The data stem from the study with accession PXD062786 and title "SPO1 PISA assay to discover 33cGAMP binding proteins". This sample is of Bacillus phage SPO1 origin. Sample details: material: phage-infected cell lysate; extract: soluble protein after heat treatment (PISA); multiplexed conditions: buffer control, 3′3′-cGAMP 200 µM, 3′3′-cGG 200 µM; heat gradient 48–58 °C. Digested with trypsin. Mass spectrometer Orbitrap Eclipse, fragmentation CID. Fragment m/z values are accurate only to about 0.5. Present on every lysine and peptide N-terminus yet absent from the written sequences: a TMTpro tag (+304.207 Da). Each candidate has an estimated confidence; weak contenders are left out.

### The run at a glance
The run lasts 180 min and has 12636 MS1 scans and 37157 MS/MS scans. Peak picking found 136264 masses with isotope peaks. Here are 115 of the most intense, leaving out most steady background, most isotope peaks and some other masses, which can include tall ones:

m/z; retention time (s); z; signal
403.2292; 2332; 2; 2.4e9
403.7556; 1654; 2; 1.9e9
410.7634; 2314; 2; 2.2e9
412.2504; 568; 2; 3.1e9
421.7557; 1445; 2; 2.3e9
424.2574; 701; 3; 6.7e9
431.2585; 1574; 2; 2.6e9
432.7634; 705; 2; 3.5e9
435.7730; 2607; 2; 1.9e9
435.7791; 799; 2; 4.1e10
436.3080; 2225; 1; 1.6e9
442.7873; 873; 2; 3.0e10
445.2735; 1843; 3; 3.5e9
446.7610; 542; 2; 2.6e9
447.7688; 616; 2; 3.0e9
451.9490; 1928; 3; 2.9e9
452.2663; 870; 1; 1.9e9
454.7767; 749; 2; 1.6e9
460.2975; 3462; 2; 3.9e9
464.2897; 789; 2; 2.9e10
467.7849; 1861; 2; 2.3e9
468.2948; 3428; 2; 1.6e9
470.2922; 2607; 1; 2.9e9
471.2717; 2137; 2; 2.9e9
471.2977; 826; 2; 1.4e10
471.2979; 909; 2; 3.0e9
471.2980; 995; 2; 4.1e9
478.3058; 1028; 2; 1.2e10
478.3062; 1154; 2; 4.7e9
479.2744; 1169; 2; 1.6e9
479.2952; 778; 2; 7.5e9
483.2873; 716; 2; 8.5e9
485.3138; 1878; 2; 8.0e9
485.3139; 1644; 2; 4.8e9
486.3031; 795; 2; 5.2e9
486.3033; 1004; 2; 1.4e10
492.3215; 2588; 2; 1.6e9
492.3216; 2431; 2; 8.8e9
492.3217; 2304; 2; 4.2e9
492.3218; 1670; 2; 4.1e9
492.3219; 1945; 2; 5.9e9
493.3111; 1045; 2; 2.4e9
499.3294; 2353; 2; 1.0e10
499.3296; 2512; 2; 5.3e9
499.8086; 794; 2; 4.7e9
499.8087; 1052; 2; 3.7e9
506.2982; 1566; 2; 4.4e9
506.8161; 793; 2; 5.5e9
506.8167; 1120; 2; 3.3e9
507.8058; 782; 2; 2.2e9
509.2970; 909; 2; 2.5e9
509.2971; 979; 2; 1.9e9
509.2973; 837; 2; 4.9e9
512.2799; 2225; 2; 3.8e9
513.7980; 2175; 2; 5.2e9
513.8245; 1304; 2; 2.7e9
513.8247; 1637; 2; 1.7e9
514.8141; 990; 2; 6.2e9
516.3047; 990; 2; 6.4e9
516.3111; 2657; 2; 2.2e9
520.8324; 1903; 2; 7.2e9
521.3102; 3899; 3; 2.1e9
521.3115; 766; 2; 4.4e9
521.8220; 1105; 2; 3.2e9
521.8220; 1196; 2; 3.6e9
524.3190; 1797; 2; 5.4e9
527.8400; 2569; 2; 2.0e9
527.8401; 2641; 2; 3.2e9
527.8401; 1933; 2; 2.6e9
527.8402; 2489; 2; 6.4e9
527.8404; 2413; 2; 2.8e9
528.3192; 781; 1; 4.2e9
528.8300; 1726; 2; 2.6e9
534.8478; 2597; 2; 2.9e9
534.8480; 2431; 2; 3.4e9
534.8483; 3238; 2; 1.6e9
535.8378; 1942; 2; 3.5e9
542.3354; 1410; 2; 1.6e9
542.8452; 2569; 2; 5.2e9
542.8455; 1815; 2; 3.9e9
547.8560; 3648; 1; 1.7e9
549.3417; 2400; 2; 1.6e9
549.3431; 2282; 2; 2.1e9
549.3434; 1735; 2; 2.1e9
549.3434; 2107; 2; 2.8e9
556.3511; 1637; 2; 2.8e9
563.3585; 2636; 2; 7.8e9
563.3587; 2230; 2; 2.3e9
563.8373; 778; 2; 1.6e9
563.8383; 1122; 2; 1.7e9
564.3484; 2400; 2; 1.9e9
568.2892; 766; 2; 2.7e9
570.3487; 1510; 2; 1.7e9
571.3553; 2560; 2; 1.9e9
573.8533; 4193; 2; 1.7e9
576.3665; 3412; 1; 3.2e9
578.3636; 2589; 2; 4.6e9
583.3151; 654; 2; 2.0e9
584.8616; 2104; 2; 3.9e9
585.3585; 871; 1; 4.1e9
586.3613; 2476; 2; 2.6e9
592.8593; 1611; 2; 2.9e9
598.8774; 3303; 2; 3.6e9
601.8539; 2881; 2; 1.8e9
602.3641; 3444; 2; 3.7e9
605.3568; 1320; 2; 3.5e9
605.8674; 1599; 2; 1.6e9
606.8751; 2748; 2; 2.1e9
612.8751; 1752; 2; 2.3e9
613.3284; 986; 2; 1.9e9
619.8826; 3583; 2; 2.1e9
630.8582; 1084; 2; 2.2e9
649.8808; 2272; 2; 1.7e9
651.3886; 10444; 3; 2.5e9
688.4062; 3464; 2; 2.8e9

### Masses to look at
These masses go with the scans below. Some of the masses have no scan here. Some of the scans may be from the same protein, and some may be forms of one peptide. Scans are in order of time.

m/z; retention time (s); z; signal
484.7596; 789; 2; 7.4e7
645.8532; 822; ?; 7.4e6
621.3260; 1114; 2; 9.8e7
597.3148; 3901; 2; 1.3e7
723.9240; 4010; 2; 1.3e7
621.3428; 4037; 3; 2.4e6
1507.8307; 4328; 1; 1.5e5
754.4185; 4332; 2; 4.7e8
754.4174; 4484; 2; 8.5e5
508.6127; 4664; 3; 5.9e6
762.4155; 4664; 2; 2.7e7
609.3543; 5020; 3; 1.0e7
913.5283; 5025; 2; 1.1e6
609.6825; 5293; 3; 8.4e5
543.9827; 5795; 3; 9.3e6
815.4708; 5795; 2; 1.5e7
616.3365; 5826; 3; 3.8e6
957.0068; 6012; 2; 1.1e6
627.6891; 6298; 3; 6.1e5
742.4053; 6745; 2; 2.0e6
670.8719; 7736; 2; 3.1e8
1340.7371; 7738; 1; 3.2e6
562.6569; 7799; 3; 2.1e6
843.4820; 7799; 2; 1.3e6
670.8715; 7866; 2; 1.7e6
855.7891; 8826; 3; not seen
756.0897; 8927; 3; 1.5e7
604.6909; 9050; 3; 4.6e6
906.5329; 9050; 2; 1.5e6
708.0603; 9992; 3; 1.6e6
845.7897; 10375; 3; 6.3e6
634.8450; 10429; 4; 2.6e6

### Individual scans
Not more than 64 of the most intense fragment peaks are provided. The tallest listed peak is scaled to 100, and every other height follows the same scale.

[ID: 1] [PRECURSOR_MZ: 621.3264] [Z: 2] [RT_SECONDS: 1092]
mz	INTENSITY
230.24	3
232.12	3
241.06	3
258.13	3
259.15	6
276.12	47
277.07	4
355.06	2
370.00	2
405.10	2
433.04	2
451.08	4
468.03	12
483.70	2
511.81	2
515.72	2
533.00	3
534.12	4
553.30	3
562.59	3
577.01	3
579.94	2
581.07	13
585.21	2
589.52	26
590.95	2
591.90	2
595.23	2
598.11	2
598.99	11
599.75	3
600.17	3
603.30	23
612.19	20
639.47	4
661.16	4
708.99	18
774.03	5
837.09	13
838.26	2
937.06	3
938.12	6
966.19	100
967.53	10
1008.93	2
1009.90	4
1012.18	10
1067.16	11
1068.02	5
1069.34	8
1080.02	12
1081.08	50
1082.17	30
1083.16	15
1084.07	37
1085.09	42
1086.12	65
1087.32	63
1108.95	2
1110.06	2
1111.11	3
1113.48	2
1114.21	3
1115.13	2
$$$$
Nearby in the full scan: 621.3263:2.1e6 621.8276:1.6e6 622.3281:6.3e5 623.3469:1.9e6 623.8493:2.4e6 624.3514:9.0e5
Top hit: M[Dioxidation]IQQETR (90%)
What each peak is: y2 at 276.12, y3 at 405.10, b1 at 468.03, y4 at 533.00, b2 at 581.07, precursor-H2O++ at 612.19, y5 at 661.16, b3 at 708.99, y6 at 774.03, b4 at 837.09, b4 iso1 at 838.26, b5 at 966.19, b6 at 1067.16, b6 iso1 at 1068.02

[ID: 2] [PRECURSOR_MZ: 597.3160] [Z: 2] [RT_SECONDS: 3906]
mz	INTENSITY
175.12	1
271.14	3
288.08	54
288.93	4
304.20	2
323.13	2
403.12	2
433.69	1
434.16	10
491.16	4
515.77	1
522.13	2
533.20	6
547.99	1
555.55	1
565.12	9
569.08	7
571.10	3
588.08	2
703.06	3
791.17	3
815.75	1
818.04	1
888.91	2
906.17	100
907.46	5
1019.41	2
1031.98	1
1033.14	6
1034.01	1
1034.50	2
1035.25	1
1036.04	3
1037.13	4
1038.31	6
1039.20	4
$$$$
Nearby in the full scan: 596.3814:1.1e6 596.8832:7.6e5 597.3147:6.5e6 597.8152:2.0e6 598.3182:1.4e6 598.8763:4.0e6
Top hit: WGNEDLR (95%)
What each peak is: y2-NH3 at 271.14, y2 at 288.08, y3 at 403.12, b1 at 491.16, b4 at 791.17, b5 at 906.17, b6 at 1019.41

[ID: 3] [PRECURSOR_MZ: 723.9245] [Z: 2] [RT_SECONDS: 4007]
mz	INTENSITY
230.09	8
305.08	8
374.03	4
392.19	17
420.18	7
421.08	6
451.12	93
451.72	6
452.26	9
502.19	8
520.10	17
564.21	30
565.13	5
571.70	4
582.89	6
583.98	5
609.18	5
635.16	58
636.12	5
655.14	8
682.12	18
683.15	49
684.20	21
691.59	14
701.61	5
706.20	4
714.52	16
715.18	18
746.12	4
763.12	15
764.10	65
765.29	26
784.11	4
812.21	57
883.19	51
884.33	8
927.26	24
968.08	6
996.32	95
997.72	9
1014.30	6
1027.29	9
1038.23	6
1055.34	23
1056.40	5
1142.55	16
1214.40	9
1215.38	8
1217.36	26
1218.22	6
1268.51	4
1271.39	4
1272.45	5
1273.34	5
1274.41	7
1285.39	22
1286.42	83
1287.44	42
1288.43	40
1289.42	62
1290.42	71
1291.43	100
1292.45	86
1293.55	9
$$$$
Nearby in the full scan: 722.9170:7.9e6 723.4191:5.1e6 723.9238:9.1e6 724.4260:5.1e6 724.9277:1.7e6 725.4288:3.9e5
Top hit: SQYEAIK (99%)
What each peak is: b1 at 392.19, y1 at 451.12, b2-H2O at 502.19, b2 at 520.10, y2 at 564.21, y2 iso1 at 565.13, y3 at 635.16, y3 iso1 at 636.12, a3 at 655.14, b3 at 683.15, b3 iso1 at 684.20, precursor-H2O++ at 714.52, y4 at 764.10, y4 iso1 at 765.29, b4 at 812.21, b5 at 883.19, b5 iso1 at 884.33, y5 at 927.26, b6 at 996.32, y6 at 1055.34, y6 iso1 at 1056.40

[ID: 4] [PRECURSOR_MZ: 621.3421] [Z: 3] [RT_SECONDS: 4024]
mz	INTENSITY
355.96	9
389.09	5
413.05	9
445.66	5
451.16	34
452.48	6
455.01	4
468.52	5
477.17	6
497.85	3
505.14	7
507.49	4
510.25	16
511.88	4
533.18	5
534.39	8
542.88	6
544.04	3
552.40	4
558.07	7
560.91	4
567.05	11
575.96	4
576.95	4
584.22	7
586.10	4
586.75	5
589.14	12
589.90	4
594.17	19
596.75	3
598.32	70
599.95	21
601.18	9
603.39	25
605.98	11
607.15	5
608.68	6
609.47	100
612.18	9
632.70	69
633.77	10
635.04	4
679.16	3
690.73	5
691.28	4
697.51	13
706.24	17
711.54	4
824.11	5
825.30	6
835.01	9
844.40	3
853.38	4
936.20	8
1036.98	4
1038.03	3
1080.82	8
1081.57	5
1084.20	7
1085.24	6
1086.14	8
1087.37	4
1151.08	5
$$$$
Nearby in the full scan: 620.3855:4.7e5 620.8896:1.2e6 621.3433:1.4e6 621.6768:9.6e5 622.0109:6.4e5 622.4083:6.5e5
Top hit: TVGESGTTNLM[Oxidation]K (99%)
What each peak is: y3++ at 355.96, y4++ at 413.05, y1 at 451.16, a2 at 477.17, b2 at 505.14, b8-H2O++ at 510.25, b9-H2O++ at 567.05, y8++ at 586.10, y2 at 598.32, b10++ at 632.70, y10++ at 679.16, b4 at 691.28, b11++ at 706.24, y4 at 825.30, b7 at 936.20

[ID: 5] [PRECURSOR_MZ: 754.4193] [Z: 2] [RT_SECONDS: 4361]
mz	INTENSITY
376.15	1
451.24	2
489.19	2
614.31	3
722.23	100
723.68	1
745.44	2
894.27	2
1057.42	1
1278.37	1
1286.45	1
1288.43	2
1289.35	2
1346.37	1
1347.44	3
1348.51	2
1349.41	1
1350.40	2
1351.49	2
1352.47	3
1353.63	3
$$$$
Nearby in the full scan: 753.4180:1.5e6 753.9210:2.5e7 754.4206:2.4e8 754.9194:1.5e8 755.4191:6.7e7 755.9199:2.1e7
Top hit: ALM[Oxidation]EEYK (90%)
What each peak is: b1 at 376.15, y1 at 451.24, y2 at 614.31, precursor-H2O++ at 745.44, b5 at 894.27, b6 at 1057.42

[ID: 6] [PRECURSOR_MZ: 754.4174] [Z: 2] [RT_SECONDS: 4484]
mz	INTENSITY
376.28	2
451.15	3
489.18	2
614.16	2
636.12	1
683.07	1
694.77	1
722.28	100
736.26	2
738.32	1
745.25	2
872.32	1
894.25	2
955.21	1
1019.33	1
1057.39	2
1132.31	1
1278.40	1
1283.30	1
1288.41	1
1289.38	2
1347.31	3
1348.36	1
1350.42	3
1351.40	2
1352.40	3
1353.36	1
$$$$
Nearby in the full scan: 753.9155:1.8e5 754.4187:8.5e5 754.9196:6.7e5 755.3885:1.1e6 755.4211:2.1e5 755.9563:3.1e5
The same precursor as scan 5, but 2 min later. The peaks in common include that scan's b1, b6 and y1.
Top hit: ALM[Oxidation]EEYK (90%)
What each peak is: b1 at 376.28, y1 at 451.15, b2 at 489.18, b6 at 1057.39

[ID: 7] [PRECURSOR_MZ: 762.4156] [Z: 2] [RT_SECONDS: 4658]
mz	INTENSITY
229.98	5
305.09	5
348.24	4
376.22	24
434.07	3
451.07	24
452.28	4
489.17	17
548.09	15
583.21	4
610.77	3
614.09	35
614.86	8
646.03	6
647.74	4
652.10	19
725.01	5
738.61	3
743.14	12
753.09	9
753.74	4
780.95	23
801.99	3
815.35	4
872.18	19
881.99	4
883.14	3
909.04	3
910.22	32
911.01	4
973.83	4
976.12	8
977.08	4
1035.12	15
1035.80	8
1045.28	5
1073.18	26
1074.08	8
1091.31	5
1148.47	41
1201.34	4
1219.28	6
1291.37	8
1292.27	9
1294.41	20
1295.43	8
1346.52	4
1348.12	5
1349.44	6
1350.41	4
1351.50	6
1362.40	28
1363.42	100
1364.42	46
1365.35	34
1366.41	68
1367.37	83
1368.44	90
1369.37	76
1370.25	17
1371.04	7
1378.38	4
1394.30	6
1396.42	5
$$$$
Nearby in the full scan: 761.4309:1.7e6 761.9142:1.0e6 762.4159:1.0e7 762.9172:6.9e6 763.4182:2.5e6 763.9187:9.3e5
Against scan 5, the neutral mass is about 15.99 Da heavier. The peaks in common include that scan's b1, y1 and y2. Moved by the same mass: that scan's b5 to 910.22, b6 to 1073.18.
Top hit: ALM[Dioxidation]EEYK (90%)
What each peak is: b1 at 376.22, y1-NH3 at 434.07, y1 at 451.07, b2 at 489.17, y2 at 614.09, b3 at 652.10, y3-H2O at 725.01, y3 at 743.14, precursor-H2O++ at 753.09, b4 at 780.95, y4 at 872.18, b5 at 910.22, y5 at 1035.12, a6 at 1045.28, b6 at 1073.18, b6 iso1 at 1074.08, y6 at 1148.47

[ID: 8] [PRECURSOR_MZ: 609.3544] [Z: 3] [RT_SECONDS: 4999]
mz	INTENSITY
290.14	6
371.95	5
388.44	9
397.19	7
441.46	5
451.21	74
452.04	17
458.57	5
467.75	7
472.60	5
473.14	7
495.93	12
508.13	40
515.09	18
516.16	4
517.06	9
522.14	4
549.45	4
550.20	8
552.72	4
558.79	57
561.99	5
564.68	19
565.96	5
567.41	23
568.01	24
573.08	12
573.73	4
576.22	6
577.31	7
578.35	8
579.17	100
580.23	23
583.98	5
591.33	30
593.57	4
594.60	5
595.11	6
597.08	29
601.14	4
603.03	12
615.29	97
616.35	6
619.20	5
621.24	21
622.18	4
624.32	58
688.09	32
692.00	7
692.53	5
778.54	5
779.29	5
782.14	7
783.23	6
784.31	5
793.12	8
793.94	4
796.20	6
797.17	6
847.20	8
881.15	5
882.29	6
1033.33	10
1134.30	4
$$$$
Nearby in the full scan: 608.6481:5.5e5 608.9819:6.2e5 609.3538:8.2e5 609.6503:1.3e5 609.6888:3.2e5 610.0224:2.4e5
Top hit: NTTPESVTLQK (99%)
What each peak is: y1 at 451.21, y1 iso1 at 452.04, b6++ at 467.75, b7-H2O++ at 508.13, b7++ at 517.06, b8-H2O++ at 558.79, b8++ at 568.01, y2 at 579.17, y2 iso1 at 580.23, y8++ or b3-H2O at 603.03, b9-H2O++ at 615.29, b3 at 621.24, b3 iso1 at 622.18, b9++ at 624.32, b10++ at 688.09, y4 at 793.12, y4 iso1 at 793.94, b5 at 847.20, b7 at 1033.33, b8 at 1134.30

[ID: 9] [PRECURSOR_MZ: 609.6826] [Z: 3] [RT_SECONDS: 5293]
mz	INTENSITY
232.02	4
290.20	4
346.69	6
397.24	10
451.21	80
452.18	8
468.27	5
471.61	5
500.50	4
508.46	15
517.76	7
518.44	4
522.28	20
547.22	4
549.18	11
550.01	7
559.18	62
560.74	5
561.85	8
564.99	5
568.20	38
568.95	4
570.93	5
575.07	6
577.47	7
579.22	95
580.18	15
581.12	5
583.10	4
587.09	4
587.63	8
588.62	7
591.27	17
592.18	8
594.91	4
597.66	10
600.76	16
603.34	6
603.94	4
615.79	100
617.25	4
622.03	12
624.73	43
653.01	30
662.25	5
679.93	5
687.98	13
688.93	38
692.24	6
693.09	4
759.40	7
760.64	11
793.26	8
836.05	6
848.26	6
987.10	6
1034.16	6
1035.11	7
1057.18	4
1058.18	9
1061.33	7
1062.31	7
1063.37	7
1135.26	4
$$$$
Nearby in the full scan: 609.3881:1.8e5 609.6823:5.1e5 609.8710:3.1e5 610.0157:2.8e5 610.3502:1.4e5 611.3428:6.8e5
Against scan 8, this peptide measures about 0.98 Da heavier. Recurring here: scan 8's b8++, b9++, y1, y2 and y4.
Top hit: N[Deamidated]TTPESVTLQK (95%)
What each peak is: y3++ at 346.69, y4++ at 397.24, y1 at 451.21, y1 iso1 at 452.18, b6++ at 468.27, b7-H2O++ at 508.46, b7++ at 517.76, b8-H2O++ at 559.18, b8++ at 568.20, y2 at 579.22, y2 iso1 at 580.18, y8++ at 603.34, b9-H2O++ at 615.79, b3 at 622.03, b9++ at 624.73, b10++ at 688.93, y3 at 692.24, y4 at 793.26, b5 at 848.26

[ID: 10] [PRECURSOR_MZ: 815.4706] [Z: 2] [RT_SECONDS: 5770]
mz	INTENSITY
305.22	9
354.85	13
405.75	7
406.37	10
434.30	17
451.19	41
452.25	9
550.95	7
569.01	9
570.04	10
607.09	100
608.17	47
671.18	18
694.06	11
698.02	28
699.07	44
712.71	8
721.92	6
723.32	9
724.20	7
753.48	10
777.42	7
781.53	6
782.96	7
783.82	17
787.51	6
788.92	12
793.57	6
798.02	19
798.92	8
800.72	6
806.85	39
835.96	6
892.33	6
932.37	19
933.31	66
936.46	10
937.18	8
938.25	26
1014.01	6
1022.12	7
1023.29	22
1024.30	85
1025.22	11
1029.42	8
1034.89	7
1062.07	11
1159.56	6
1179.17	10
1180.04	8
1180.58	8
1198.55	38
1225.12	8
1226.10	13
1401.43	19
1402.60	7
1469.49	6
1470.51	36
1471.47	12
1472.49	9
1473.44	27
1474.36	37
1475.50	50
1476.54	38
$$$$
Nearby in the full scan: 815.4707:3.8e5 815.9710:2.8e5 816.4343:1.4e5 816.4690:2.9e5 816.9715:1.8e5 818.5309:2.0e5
Top hit: TYEPIDGVK (98%)
What each peak is: y1 at 451.19, y1 iso1 at 452.25, b2-H2O at 550.95, b2 at 569.01, y3 at 607.09, y3 iso1 at 608.17, b3 at 698.02, y6 at 932.37, b6 at 1023.29, b8 at 1179.17, b8 iso1 at 1180.04

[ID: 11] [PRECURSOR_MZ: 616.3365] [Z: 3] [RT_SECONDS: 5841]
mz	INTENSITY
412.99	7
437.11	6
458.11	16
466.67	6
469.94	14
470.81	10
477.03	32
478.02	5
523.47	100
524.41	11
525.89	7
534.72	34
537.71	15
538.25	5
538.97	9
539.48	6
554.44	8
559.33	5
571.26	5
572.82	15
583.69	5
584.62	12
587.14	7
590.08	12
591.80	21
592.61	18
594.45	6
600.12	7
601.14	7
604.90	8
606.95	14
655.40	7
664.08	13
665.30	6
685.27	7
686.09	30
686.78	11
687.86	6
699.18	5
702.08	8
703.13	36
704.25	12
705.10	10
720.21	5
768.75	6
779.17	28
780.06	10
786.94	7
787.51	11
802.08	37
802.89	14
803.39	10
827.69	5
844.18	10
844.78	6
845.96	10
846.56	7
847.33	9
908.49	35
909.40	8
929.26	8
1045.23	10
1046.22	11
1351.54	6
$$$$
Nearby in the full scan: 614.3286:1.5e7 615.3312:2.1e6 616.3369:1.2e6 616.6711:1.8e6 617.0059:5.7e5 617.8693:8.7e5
Top hit: GDILVHEDVQYVR (99%)
Source protein: Putative gene 39 protein (39, O48395)
What each peak is: y3 at 437.11, b6++ at 469.94, b2 at 477.03, b2 iso1 at 478.02, y8++ at 523.47, b7++ at 534.72, y9++ at 572.82, b3 at 590.08, y5 at 664.08, b4-H2O at 685.27, b4 at 703.13, b4 iso1 at 704.25, y6 at 779.17, y6 iso1 at 780.06, b11++ at 787.51, b5 at 802.08, b5 iso1 at 802.89, y7 at 908.49, y7 iso1 at 909.40, y8 at 1045.23

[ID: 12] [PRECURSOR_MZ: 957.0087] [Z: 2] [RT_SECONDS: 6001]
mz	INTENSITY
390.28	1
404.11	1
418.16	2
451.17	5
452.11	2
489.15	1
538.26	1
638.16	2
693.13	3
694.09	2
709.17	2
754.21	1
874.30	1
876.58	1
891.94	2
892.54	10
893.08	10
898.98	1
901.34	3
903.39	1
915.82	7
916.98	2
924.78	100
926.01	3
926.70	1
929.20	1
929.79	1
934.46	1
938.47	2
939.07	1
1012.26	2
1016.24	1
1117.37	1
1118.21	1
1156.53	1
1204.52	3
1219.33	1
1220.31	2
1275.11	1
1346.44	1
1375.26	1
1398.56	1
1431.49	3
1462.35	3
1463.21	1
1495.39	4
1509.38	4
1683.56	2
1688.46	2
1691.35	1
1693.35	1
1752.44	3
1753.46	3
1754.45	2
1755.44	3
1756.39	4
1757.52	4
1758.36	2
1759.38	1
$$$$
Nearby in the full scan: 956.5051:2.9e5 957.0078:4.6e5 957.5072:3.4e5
Top hit: VYAASTDFSESK (90%)
What each peak is: y1 at 451.17, y1 iso1 at 452.11, b3 at 638.16, b4 at 709.17, y5 at 901.34, b7 at 1012.26, y8 at 1204.52, b11 at 1462.35, b11 iso1 at 1463.21, y11 at 1509.38

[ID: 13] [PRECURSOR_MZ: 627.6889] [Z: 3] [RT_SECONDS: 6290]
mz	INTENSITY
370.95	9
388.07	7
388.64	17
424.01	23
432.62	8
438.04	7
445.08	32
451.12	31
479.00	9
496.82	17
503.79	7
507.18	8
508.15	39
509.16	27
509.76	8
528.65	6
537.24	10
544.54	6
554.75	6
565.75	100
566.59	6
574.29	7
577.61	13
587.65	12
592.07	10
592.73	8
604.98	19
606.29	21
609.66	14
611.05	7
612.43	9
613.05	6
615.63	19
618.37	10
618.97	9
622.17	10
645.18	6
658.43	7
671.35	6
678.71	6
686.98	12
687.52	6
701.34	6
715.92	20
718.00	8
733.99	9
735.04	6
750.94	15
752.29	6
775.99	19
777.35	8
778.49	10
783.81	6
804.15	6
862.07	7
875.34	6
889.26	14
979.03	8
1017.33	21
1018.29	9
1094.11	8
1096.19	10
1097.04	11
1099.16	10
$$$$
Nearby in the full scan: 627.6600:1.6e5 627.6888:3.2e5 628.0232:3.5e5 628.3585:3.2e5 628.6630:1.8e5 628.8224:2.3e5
Top hit: DEQVLQLENGK (99%)
Source protein: Putative gene 39 protein (39, O48395)
What each peak is: y5++ at 432.62, b5++ at 445.08, y1 at 451.12, y6++ at 496.82, y2 at 508.15, b7++ at 565.75, y3 at 622.17, b10++ at 715.92, b5 at 889.26, b6 at 1017.33, b6 iso1 at 1018.29

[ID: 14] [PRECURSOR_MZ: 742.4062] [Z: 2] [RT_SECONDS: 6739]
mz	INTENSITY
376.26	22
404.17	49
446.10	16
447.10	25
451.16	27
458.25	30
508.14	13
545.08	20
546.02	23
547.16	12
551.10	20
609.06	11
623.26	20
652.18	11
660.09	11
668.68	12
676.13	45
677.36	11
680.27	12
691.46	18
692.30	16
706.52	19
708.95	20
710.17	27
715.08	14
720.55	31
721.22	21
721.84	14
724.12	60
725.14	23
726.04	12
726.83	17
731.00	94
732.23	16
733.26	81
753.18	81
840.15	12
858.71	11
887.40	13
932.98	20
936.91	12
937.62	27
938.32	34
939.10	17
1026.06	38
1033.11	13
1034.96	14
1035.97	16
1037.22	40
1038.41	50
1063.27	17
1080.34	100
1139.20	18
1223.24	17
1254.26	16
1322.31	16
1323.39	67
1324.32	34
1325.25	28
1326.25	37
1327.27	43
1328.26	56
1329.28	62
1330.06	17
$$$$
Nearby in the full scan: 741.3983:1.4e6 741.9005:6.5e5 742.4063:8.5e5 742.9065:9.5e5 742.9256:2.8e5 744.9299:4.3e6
Top hit: VFSDSGEIIGR (98%)
What each peak is: a1 at 376.26, b1 at 404.17, y4 at 458.25, b2 at 551.10, y7 at 731.00, precursor-H2O++ at 733.26, b4 at 753.18, b5 at 840.15, y10-NH3 at 1063.27, y10 at 1080.34

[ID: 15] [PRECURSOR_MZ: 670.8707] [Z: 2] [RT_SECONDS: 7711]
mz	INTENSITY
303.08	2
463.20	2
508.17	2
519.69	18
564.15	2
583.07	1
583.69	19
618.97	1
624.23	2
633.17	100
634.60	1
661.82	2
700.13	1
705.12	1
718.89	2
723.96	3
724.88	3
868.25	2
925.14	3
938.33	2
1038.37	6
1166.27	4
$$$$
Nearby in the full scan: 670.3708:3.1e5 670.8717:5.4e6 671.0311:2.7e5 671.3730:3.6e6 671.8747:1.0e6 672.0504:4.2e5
Top hit: IATDYGLQVG (90%)
What each peak is: y3 at 303.08, b7++ at 519.69, b5 at 868.25, b6 at 925.14, b7 at 1038.37, b8 at 1166.27

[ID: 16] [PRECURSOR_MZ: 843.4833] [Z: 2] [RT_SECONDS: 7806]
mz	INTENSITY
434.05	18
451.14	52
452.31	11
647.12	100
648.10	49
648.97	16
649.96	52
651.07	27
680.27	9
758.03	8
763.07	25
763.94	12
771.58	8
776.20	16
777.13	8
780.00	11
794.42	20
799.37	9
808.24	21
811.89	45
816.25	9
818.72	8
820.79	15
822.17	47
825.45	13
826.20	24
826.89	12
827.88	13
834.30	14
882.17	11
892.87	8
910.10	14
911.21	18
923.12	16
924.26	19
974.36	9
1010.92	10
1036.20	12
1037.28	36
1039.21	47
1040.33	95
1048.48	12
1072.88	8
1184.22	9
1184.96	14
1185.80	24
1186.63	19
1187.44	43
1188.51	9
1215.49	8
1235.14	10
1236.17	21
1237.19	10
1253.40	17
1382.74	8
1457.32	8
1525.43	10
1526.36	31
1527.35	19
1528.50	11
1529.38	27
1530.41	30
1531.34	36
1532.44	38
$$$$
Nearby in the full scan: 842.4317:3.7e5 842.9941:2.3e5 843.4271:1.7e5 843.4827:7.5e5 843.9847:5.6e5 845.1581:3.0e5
Top hit: ETDLFEPVK (99%)
Source protein: Gp1.5 (1.5, B6V2Y5)
What each peak is: b1 at 434.05, y1 at 451.14, y1 iso1 at 452.31, y3 at 647.12, y3 iso1 at 648.10, b3 at 649.96, b3 iso1 at 651.07, b4 at 763.07, b4 iso1 at 763.94, y4 at 776.20, y4 iso1 at 777.13, precursor-H2O++ at 834.30, b5 at 910.10, y5 at 923.12, y6 at 1036.20, b6 at 1039.21

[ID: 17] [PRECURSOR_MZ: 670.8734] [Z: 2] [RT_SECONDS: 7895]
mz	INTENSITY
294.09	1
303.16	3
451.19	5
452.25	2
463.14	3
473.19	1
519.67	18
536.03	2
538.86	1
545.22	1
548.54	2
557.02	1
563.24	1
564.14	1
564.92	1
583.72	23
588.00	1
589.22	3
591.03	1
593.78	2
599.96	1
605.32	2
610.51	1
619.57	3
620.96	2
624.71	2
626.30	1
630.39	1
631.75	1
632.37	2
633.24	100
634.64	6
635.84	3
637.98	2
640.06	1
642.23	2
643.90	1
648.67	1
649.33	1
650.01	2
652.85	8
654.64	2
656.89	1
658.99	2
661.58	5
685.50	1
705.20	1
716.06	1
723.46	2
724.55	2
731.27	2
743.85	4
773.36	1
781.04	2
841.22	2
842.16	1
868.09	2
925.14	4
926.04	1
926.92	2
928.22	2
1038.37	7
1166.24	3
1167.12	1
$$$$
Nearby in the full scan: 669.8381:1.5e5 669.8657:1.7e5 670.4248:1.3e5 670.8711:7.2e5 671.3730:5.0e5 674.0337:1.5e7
Same precursor as scan 15, but 3 min later. Shared peaks include that scan's b6, b7, b7++ and b8.
Top hit: IATDYGLQVG (90%)
What each peak is: b7++ at 519.67, b8++ at 583.72, precursor-H2O++ at 661.58, b6 at 925.14, b6 iso1 at 926.04, b7 at 1038.37, b8 at 1166.24, b8 iso1 at 1167.12

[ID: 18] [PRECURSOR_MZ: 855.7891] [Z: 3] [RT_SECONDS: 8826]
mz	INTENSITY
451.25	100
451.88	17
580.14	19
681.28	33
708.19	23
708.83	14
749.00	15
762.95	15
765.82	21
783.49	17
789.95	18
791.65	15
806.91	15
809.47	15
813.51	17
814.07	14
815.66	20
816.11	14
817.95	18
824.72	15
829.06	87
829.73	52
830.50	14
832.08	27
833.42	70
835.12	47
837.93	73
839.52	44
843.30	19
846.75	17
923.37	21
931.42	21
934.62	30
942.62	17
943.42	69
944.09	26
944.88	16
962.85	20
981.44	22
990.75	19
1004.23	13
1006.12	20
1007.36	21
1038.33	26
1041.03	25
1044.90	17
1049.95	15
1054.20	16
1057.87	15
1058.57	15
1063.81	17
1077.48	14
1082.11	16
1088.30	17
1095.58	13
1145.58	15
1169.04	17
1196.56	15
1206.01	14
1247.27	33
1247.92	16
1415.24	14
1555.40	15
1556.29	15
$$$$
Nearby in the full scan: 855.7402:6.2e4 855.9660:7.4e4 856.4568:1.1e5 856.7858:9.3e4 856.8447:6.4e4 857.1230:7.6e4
Top hit: VVGDM[Oxidation]ALYM[Oxidation]VQNNLTEK (90%)
What each peak is: y1 at 451.25, y2 at 580.14, y3 at 681.28, b10++ at 708.19, b12++ at 829.06, b14++ at 943.42, b16++ at 1057.87

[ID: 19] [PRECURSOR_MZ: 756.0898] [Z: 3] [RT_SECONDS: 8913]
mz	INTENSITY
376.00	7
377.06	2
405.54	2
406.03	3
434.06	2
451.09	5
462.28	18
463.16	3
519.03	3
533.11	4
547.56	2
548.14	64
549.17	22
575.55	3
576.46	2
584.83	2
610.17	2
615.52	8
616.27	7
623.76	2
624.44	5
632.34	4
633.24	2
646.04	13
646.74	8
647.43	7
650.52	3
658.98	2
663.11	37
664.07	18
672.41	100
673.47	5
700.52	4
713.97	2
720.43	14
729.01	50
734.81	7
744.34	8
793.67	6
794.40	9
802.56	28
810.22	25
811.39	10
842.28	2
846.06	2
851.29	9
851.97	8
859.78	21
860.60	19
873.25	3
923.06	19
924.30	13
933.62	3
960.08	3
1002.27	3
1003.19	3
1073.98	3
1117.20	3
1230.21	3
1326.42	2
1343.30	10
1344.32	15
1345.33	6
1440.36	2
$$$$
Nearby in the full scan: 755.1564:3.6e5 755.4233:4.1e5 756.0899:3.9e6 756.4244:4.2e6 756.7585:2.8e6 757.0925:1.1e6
Top hit: EVILNENNILM[Oxidation]DPK (99%)
What each peak is: y4++ at 405.54, a1 at 406.03, b1 at 434.06, y1 at 451.09, y5++ at 462.28, b2 at 533.11, y2 at 548.14, y2 iso1 at 549.17, y7++ at 575.55, b3 or y3-NH3 at 646.04, y3 at 663.11, y3 iso1 at 664.07, b9++ at 672.41, b10++ at 729.01, b11++ at 802.56, y4 at 810.22, y4 iso1 at 811.39, b12-H2O++ or b12-NH3++ at 851.29, b12++ at 859.78, b5 at 873.25, y5 at 923.06, b6 at 1002.27, b9 at 1343.30

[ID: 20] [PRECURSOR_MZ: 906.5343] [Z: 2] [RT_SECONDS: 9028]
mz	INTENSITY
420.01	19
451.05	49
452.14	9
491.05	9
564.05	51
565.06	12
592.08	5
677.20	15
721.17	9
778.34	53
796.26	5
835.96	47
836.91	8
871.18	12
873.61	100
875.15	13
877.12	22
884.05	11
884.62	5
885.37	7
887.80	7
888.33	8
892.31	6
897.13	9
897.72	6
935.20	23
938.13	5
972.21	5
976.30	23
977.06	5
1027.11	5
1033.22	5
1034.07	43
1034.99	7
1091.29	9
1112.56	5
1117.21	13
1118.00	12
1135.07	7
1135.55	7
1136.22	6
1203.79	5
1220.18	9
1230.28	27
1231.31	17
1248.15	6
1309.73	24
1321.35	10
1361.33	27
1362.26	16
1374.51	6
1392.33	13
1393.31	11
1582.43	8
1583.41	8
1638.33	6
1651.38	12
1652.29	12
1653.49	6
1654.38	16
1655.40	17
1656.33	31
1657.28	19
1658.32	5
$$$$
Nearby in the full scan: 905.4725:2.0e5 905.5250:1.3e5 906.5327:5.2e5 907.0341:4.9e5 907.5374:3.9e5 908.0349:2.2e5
Top hit: DATEDVVTILK (99%)
What each peak is: b1 at 420.01, y1 at 451.05, y1 iso1 at 452.14, b2 at 491.05, y2 or a3 at 564.05, b3 at 592.08, y3 at 677.20, b4 at 721.17, y4 at 778.34, b5 at 835.96, b5 iso1 at 836.91, y5 at 877.12, precursor-H2O++ at 897.13, b6 at 935.20, y6 at 976.30, b7 at 1034.07, b7 iso1 at 1034.99, y7 at 1091.29, b8-H2O at 1117.21, b9-H2O at 1230.28, b9-H2O iso1 at 1231.31, y9 at 1321.35, b10 at 1361.33, b10 iso1 at 1362.26, y10-H2O at 1374.51, y10 at 1392.33, y10 iso1 at 1393.31

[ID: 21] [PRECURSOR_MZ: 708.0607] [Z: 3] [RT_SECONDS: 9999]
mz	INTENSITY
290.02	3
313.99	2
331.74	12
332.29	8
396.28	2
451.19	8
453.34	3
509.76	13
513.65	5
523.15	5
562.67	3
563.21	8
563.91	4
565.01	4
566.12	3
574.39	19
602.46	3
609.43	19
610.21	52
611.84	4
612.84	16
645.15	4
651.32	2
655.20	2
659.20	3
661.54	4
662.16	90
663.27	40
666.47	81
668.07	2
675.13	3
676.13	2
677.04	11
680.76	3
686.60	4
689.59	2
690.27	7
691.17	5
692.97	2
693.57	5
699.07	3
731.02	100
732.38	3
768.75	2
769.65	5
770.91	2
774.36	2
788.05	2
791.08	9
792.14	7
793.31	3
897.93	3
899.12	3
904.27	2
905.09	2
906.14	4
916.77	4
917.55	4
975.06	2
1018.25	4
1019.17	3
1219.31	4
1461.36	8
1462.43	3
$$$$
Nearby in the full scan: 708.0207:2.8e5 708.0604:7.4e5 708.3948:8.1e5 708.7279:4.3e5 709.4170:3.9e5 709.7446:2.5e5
Top hit: AM[Oxidation]PGDLIEALEPNK (99%)
Source protein: Putative gene 39 protein (39, O48395)
What each peak is: y3++ at 331.74, y1 at 451.19, b7++ at 509.76, b2 at 523.15, b8++ at 574.39, y8++ at 609.43, b9++ at 610.21, y3-NH3 at 645.15, b4-H2O at 659.20, y3 at 662.16, y3 iso1 at 663.27, b10++ at 666.47, b4 at 677.04, b11++ at 731.02, y4 at 791.08, y5 at 904.27, b7 at 1018.25, b7 iso1 at 1019.17

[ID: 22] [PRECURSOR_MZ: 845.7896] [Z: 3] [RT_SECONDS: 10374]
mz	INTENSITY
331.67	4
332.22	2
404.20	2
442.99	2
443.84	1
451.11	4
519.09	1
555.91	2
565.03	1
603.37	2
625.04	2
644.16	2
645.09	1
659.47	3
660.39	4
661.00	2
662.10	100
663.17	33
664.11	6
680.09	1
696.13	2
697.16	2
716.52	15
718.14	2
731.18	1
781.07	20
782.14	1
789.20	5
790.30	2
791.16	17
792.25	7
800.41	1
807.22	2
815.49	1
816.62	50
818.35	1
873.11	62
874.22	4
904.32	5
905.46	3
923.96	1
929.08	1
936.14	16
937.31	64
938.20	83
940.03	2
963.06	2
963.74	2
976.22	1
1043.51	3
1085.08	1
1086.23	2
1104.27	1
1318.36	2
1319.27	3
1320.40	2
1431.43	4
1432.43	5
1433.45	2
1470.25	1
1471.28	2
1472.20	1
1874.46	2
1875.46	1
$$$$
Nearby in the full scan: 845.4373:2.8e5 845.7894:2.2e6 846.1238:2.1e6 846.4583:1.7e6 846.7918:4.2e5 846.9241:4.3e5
Against scan 21, the neutral mass is about 413.19 Da heavier. The peaks in common include that scan's y1, y3, y3++, y4 and y5. Moved by the same mass, divided by the ion's charge: scan 21's b2 to 936.14 (b6 here), b7 to 1431.43 (b11 here), b7++ to 716.52 (b11++ here), b8++ to 781.07 (b12++ here), b9++ to 816.62 (b13++ here).
Top hit: VDAQAM[Oxidation]PGDLIEALEPNK (99%)
Source protein: Putative gene 39 protein (39, O48395)
What each peak is: y3++ at 331.67, b1 at 404.20, y1 at 451.11, b2 at 519.09, b9++ at 603.37, b10++ at 659.47, y3 at 662.10, y3 iso1 at 663.17, b11++ at 716.52, b4 at 718.14, b12++ at 781.07, b5 at 789.20, b5 iso1 at 790.30, y4 at 791.16, y4 iso1 at 792.25, b13++ at 816.62, b14++ at 873.11, y5 at 904.32, y5 iso1 at 905.46, b6 at 936.14, b15++ at 937.31, b10 at 1318.36, b11 at 1431.43

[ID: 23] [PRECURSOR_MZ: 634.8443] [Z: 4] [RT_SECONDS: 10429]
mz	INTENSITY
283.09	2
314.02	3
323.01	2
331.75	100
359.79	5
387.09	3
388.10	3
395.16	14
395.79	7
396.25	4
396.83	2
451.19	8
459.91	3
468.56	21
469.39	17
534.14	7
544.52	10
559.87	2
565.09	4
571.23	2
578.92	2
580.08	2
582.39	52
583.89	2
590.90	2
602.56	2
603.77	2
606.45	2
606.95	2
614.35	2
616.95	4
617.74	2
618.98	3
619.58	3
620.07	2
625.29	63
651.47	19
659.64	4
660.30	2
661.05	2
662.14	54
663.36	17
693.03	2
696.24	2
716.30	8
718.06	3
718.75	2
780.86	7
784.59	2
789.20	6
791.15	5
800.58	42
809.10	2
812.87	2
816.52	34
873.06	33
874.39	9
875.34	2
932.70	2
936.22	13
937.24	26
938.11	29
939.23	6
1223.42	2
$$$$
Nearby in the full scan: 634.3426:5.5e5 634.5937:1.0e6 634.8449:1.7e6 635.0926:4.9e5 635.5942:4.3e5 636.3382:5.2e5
Top hit: VDAQAM[Oxidation]PGDLIEALEPNK as its M+1 isotope (90%)
Source protein: Putative gene 39 protein (39, O48395)
What each peak is: y2++ at 283.09, y3++ at 331.75, b5++ at 395.16, y1 at 451.19, b6++ at 468.56, y2 at 565.09, b10++ at 659.64, y3 at 662.14, b11++ at 716.30, b4 at 718.06, b12++ at 780.86, b5 at 789.20, y4 at 791.15, y12++ at 800.58, b13++ at 816.52, b14++ at 873.06, y13++ at 874.39, b6 at 936.22, b15++ at 937.24

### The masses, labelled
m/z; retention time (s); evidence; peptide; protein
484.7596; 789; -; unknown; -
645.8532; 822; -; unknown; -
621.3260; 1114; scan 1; M[Dioxidation]IQQETR; -
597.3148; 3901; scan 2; WGNEDLR; -
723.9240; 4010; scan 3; SQYEAIK; -
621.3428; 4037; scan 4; TVGESGTTNLM[Oxidation]K; -
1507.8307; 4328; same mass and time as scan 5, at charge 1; ALM[Oxidation]EEYK; -
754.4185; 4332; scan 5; ALM[Oxidation]EEYK; -
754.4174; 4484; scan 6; ALM[Oxidation]EEYK; -
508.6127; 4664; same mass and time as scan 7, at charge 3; ALM[Dioxidation]EEYK; -
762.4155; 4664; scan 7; ALM[Dioxidation]EEYK; -
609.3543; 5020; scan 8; NTTPESVTLQK; -
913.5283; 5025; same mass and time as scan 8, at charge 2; NTTPESVTLQK; -
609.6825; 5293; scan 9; N[Deamidated]TTPESVTLQK; -
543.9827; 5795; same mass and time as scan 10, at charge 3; TYEPIDGVK; -
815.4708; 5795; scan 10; TYEPIDGVK; -
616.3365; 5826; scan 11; GDILVHEDVQYVR; Putative gene 39 protein (O48395)
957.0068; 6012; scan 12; VYAASTDFSESK; -
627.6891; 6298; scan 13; DEQVLQLENGK; Putative gene 39 protein (O48395)
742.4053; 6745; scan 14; VFSDSGEIIGR; -
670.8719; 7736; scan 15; IATDYGLQVG; -
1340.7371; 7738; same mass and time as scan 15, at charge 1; IATDYGLQVG; -
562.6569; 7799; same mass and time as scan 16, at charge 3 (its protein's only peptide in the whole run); ETDLFEPVK; Gp1.5 (B6V2Y5) (rests on one peptide)
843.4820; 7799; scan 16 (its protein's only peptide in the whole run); ETDLFEPVK; Gp1.5 (B6V2Y5) (rests on one peptide)
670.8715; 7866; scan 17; IATDYGLQVG; -
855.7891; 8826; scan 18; VVGDM[Oxidation]ALYM[Oxidation]VQNNLTEK; -
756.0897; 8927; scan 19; EVILNENNILM[Oxidation]DPK; -
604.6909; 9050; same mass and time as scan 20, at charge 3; DATEDVVTILK; -
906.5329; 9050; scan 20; DATEDVVTILK; -
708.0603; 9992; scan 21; AM[Oxidation]PGDLIEALEPNK; Putative gene 39 protein (O48395)
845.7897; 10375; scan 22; VDAQAM[Oxidation]PGDLIEALEPNK; Putative gene 39 protein (O48395)
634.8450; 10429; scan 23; VDAQAM[Oxidation]PGDLIEALEPNK as its M+1 isotope; Putative gene 39 protein (O48395)

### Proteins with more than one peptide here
- Scans 11, 13, 21, 22 and 23: 4 peptides of Putative gene 39 protein (39, O48395). These scans cover residues 85-115 and 139-149 of its 255 residues.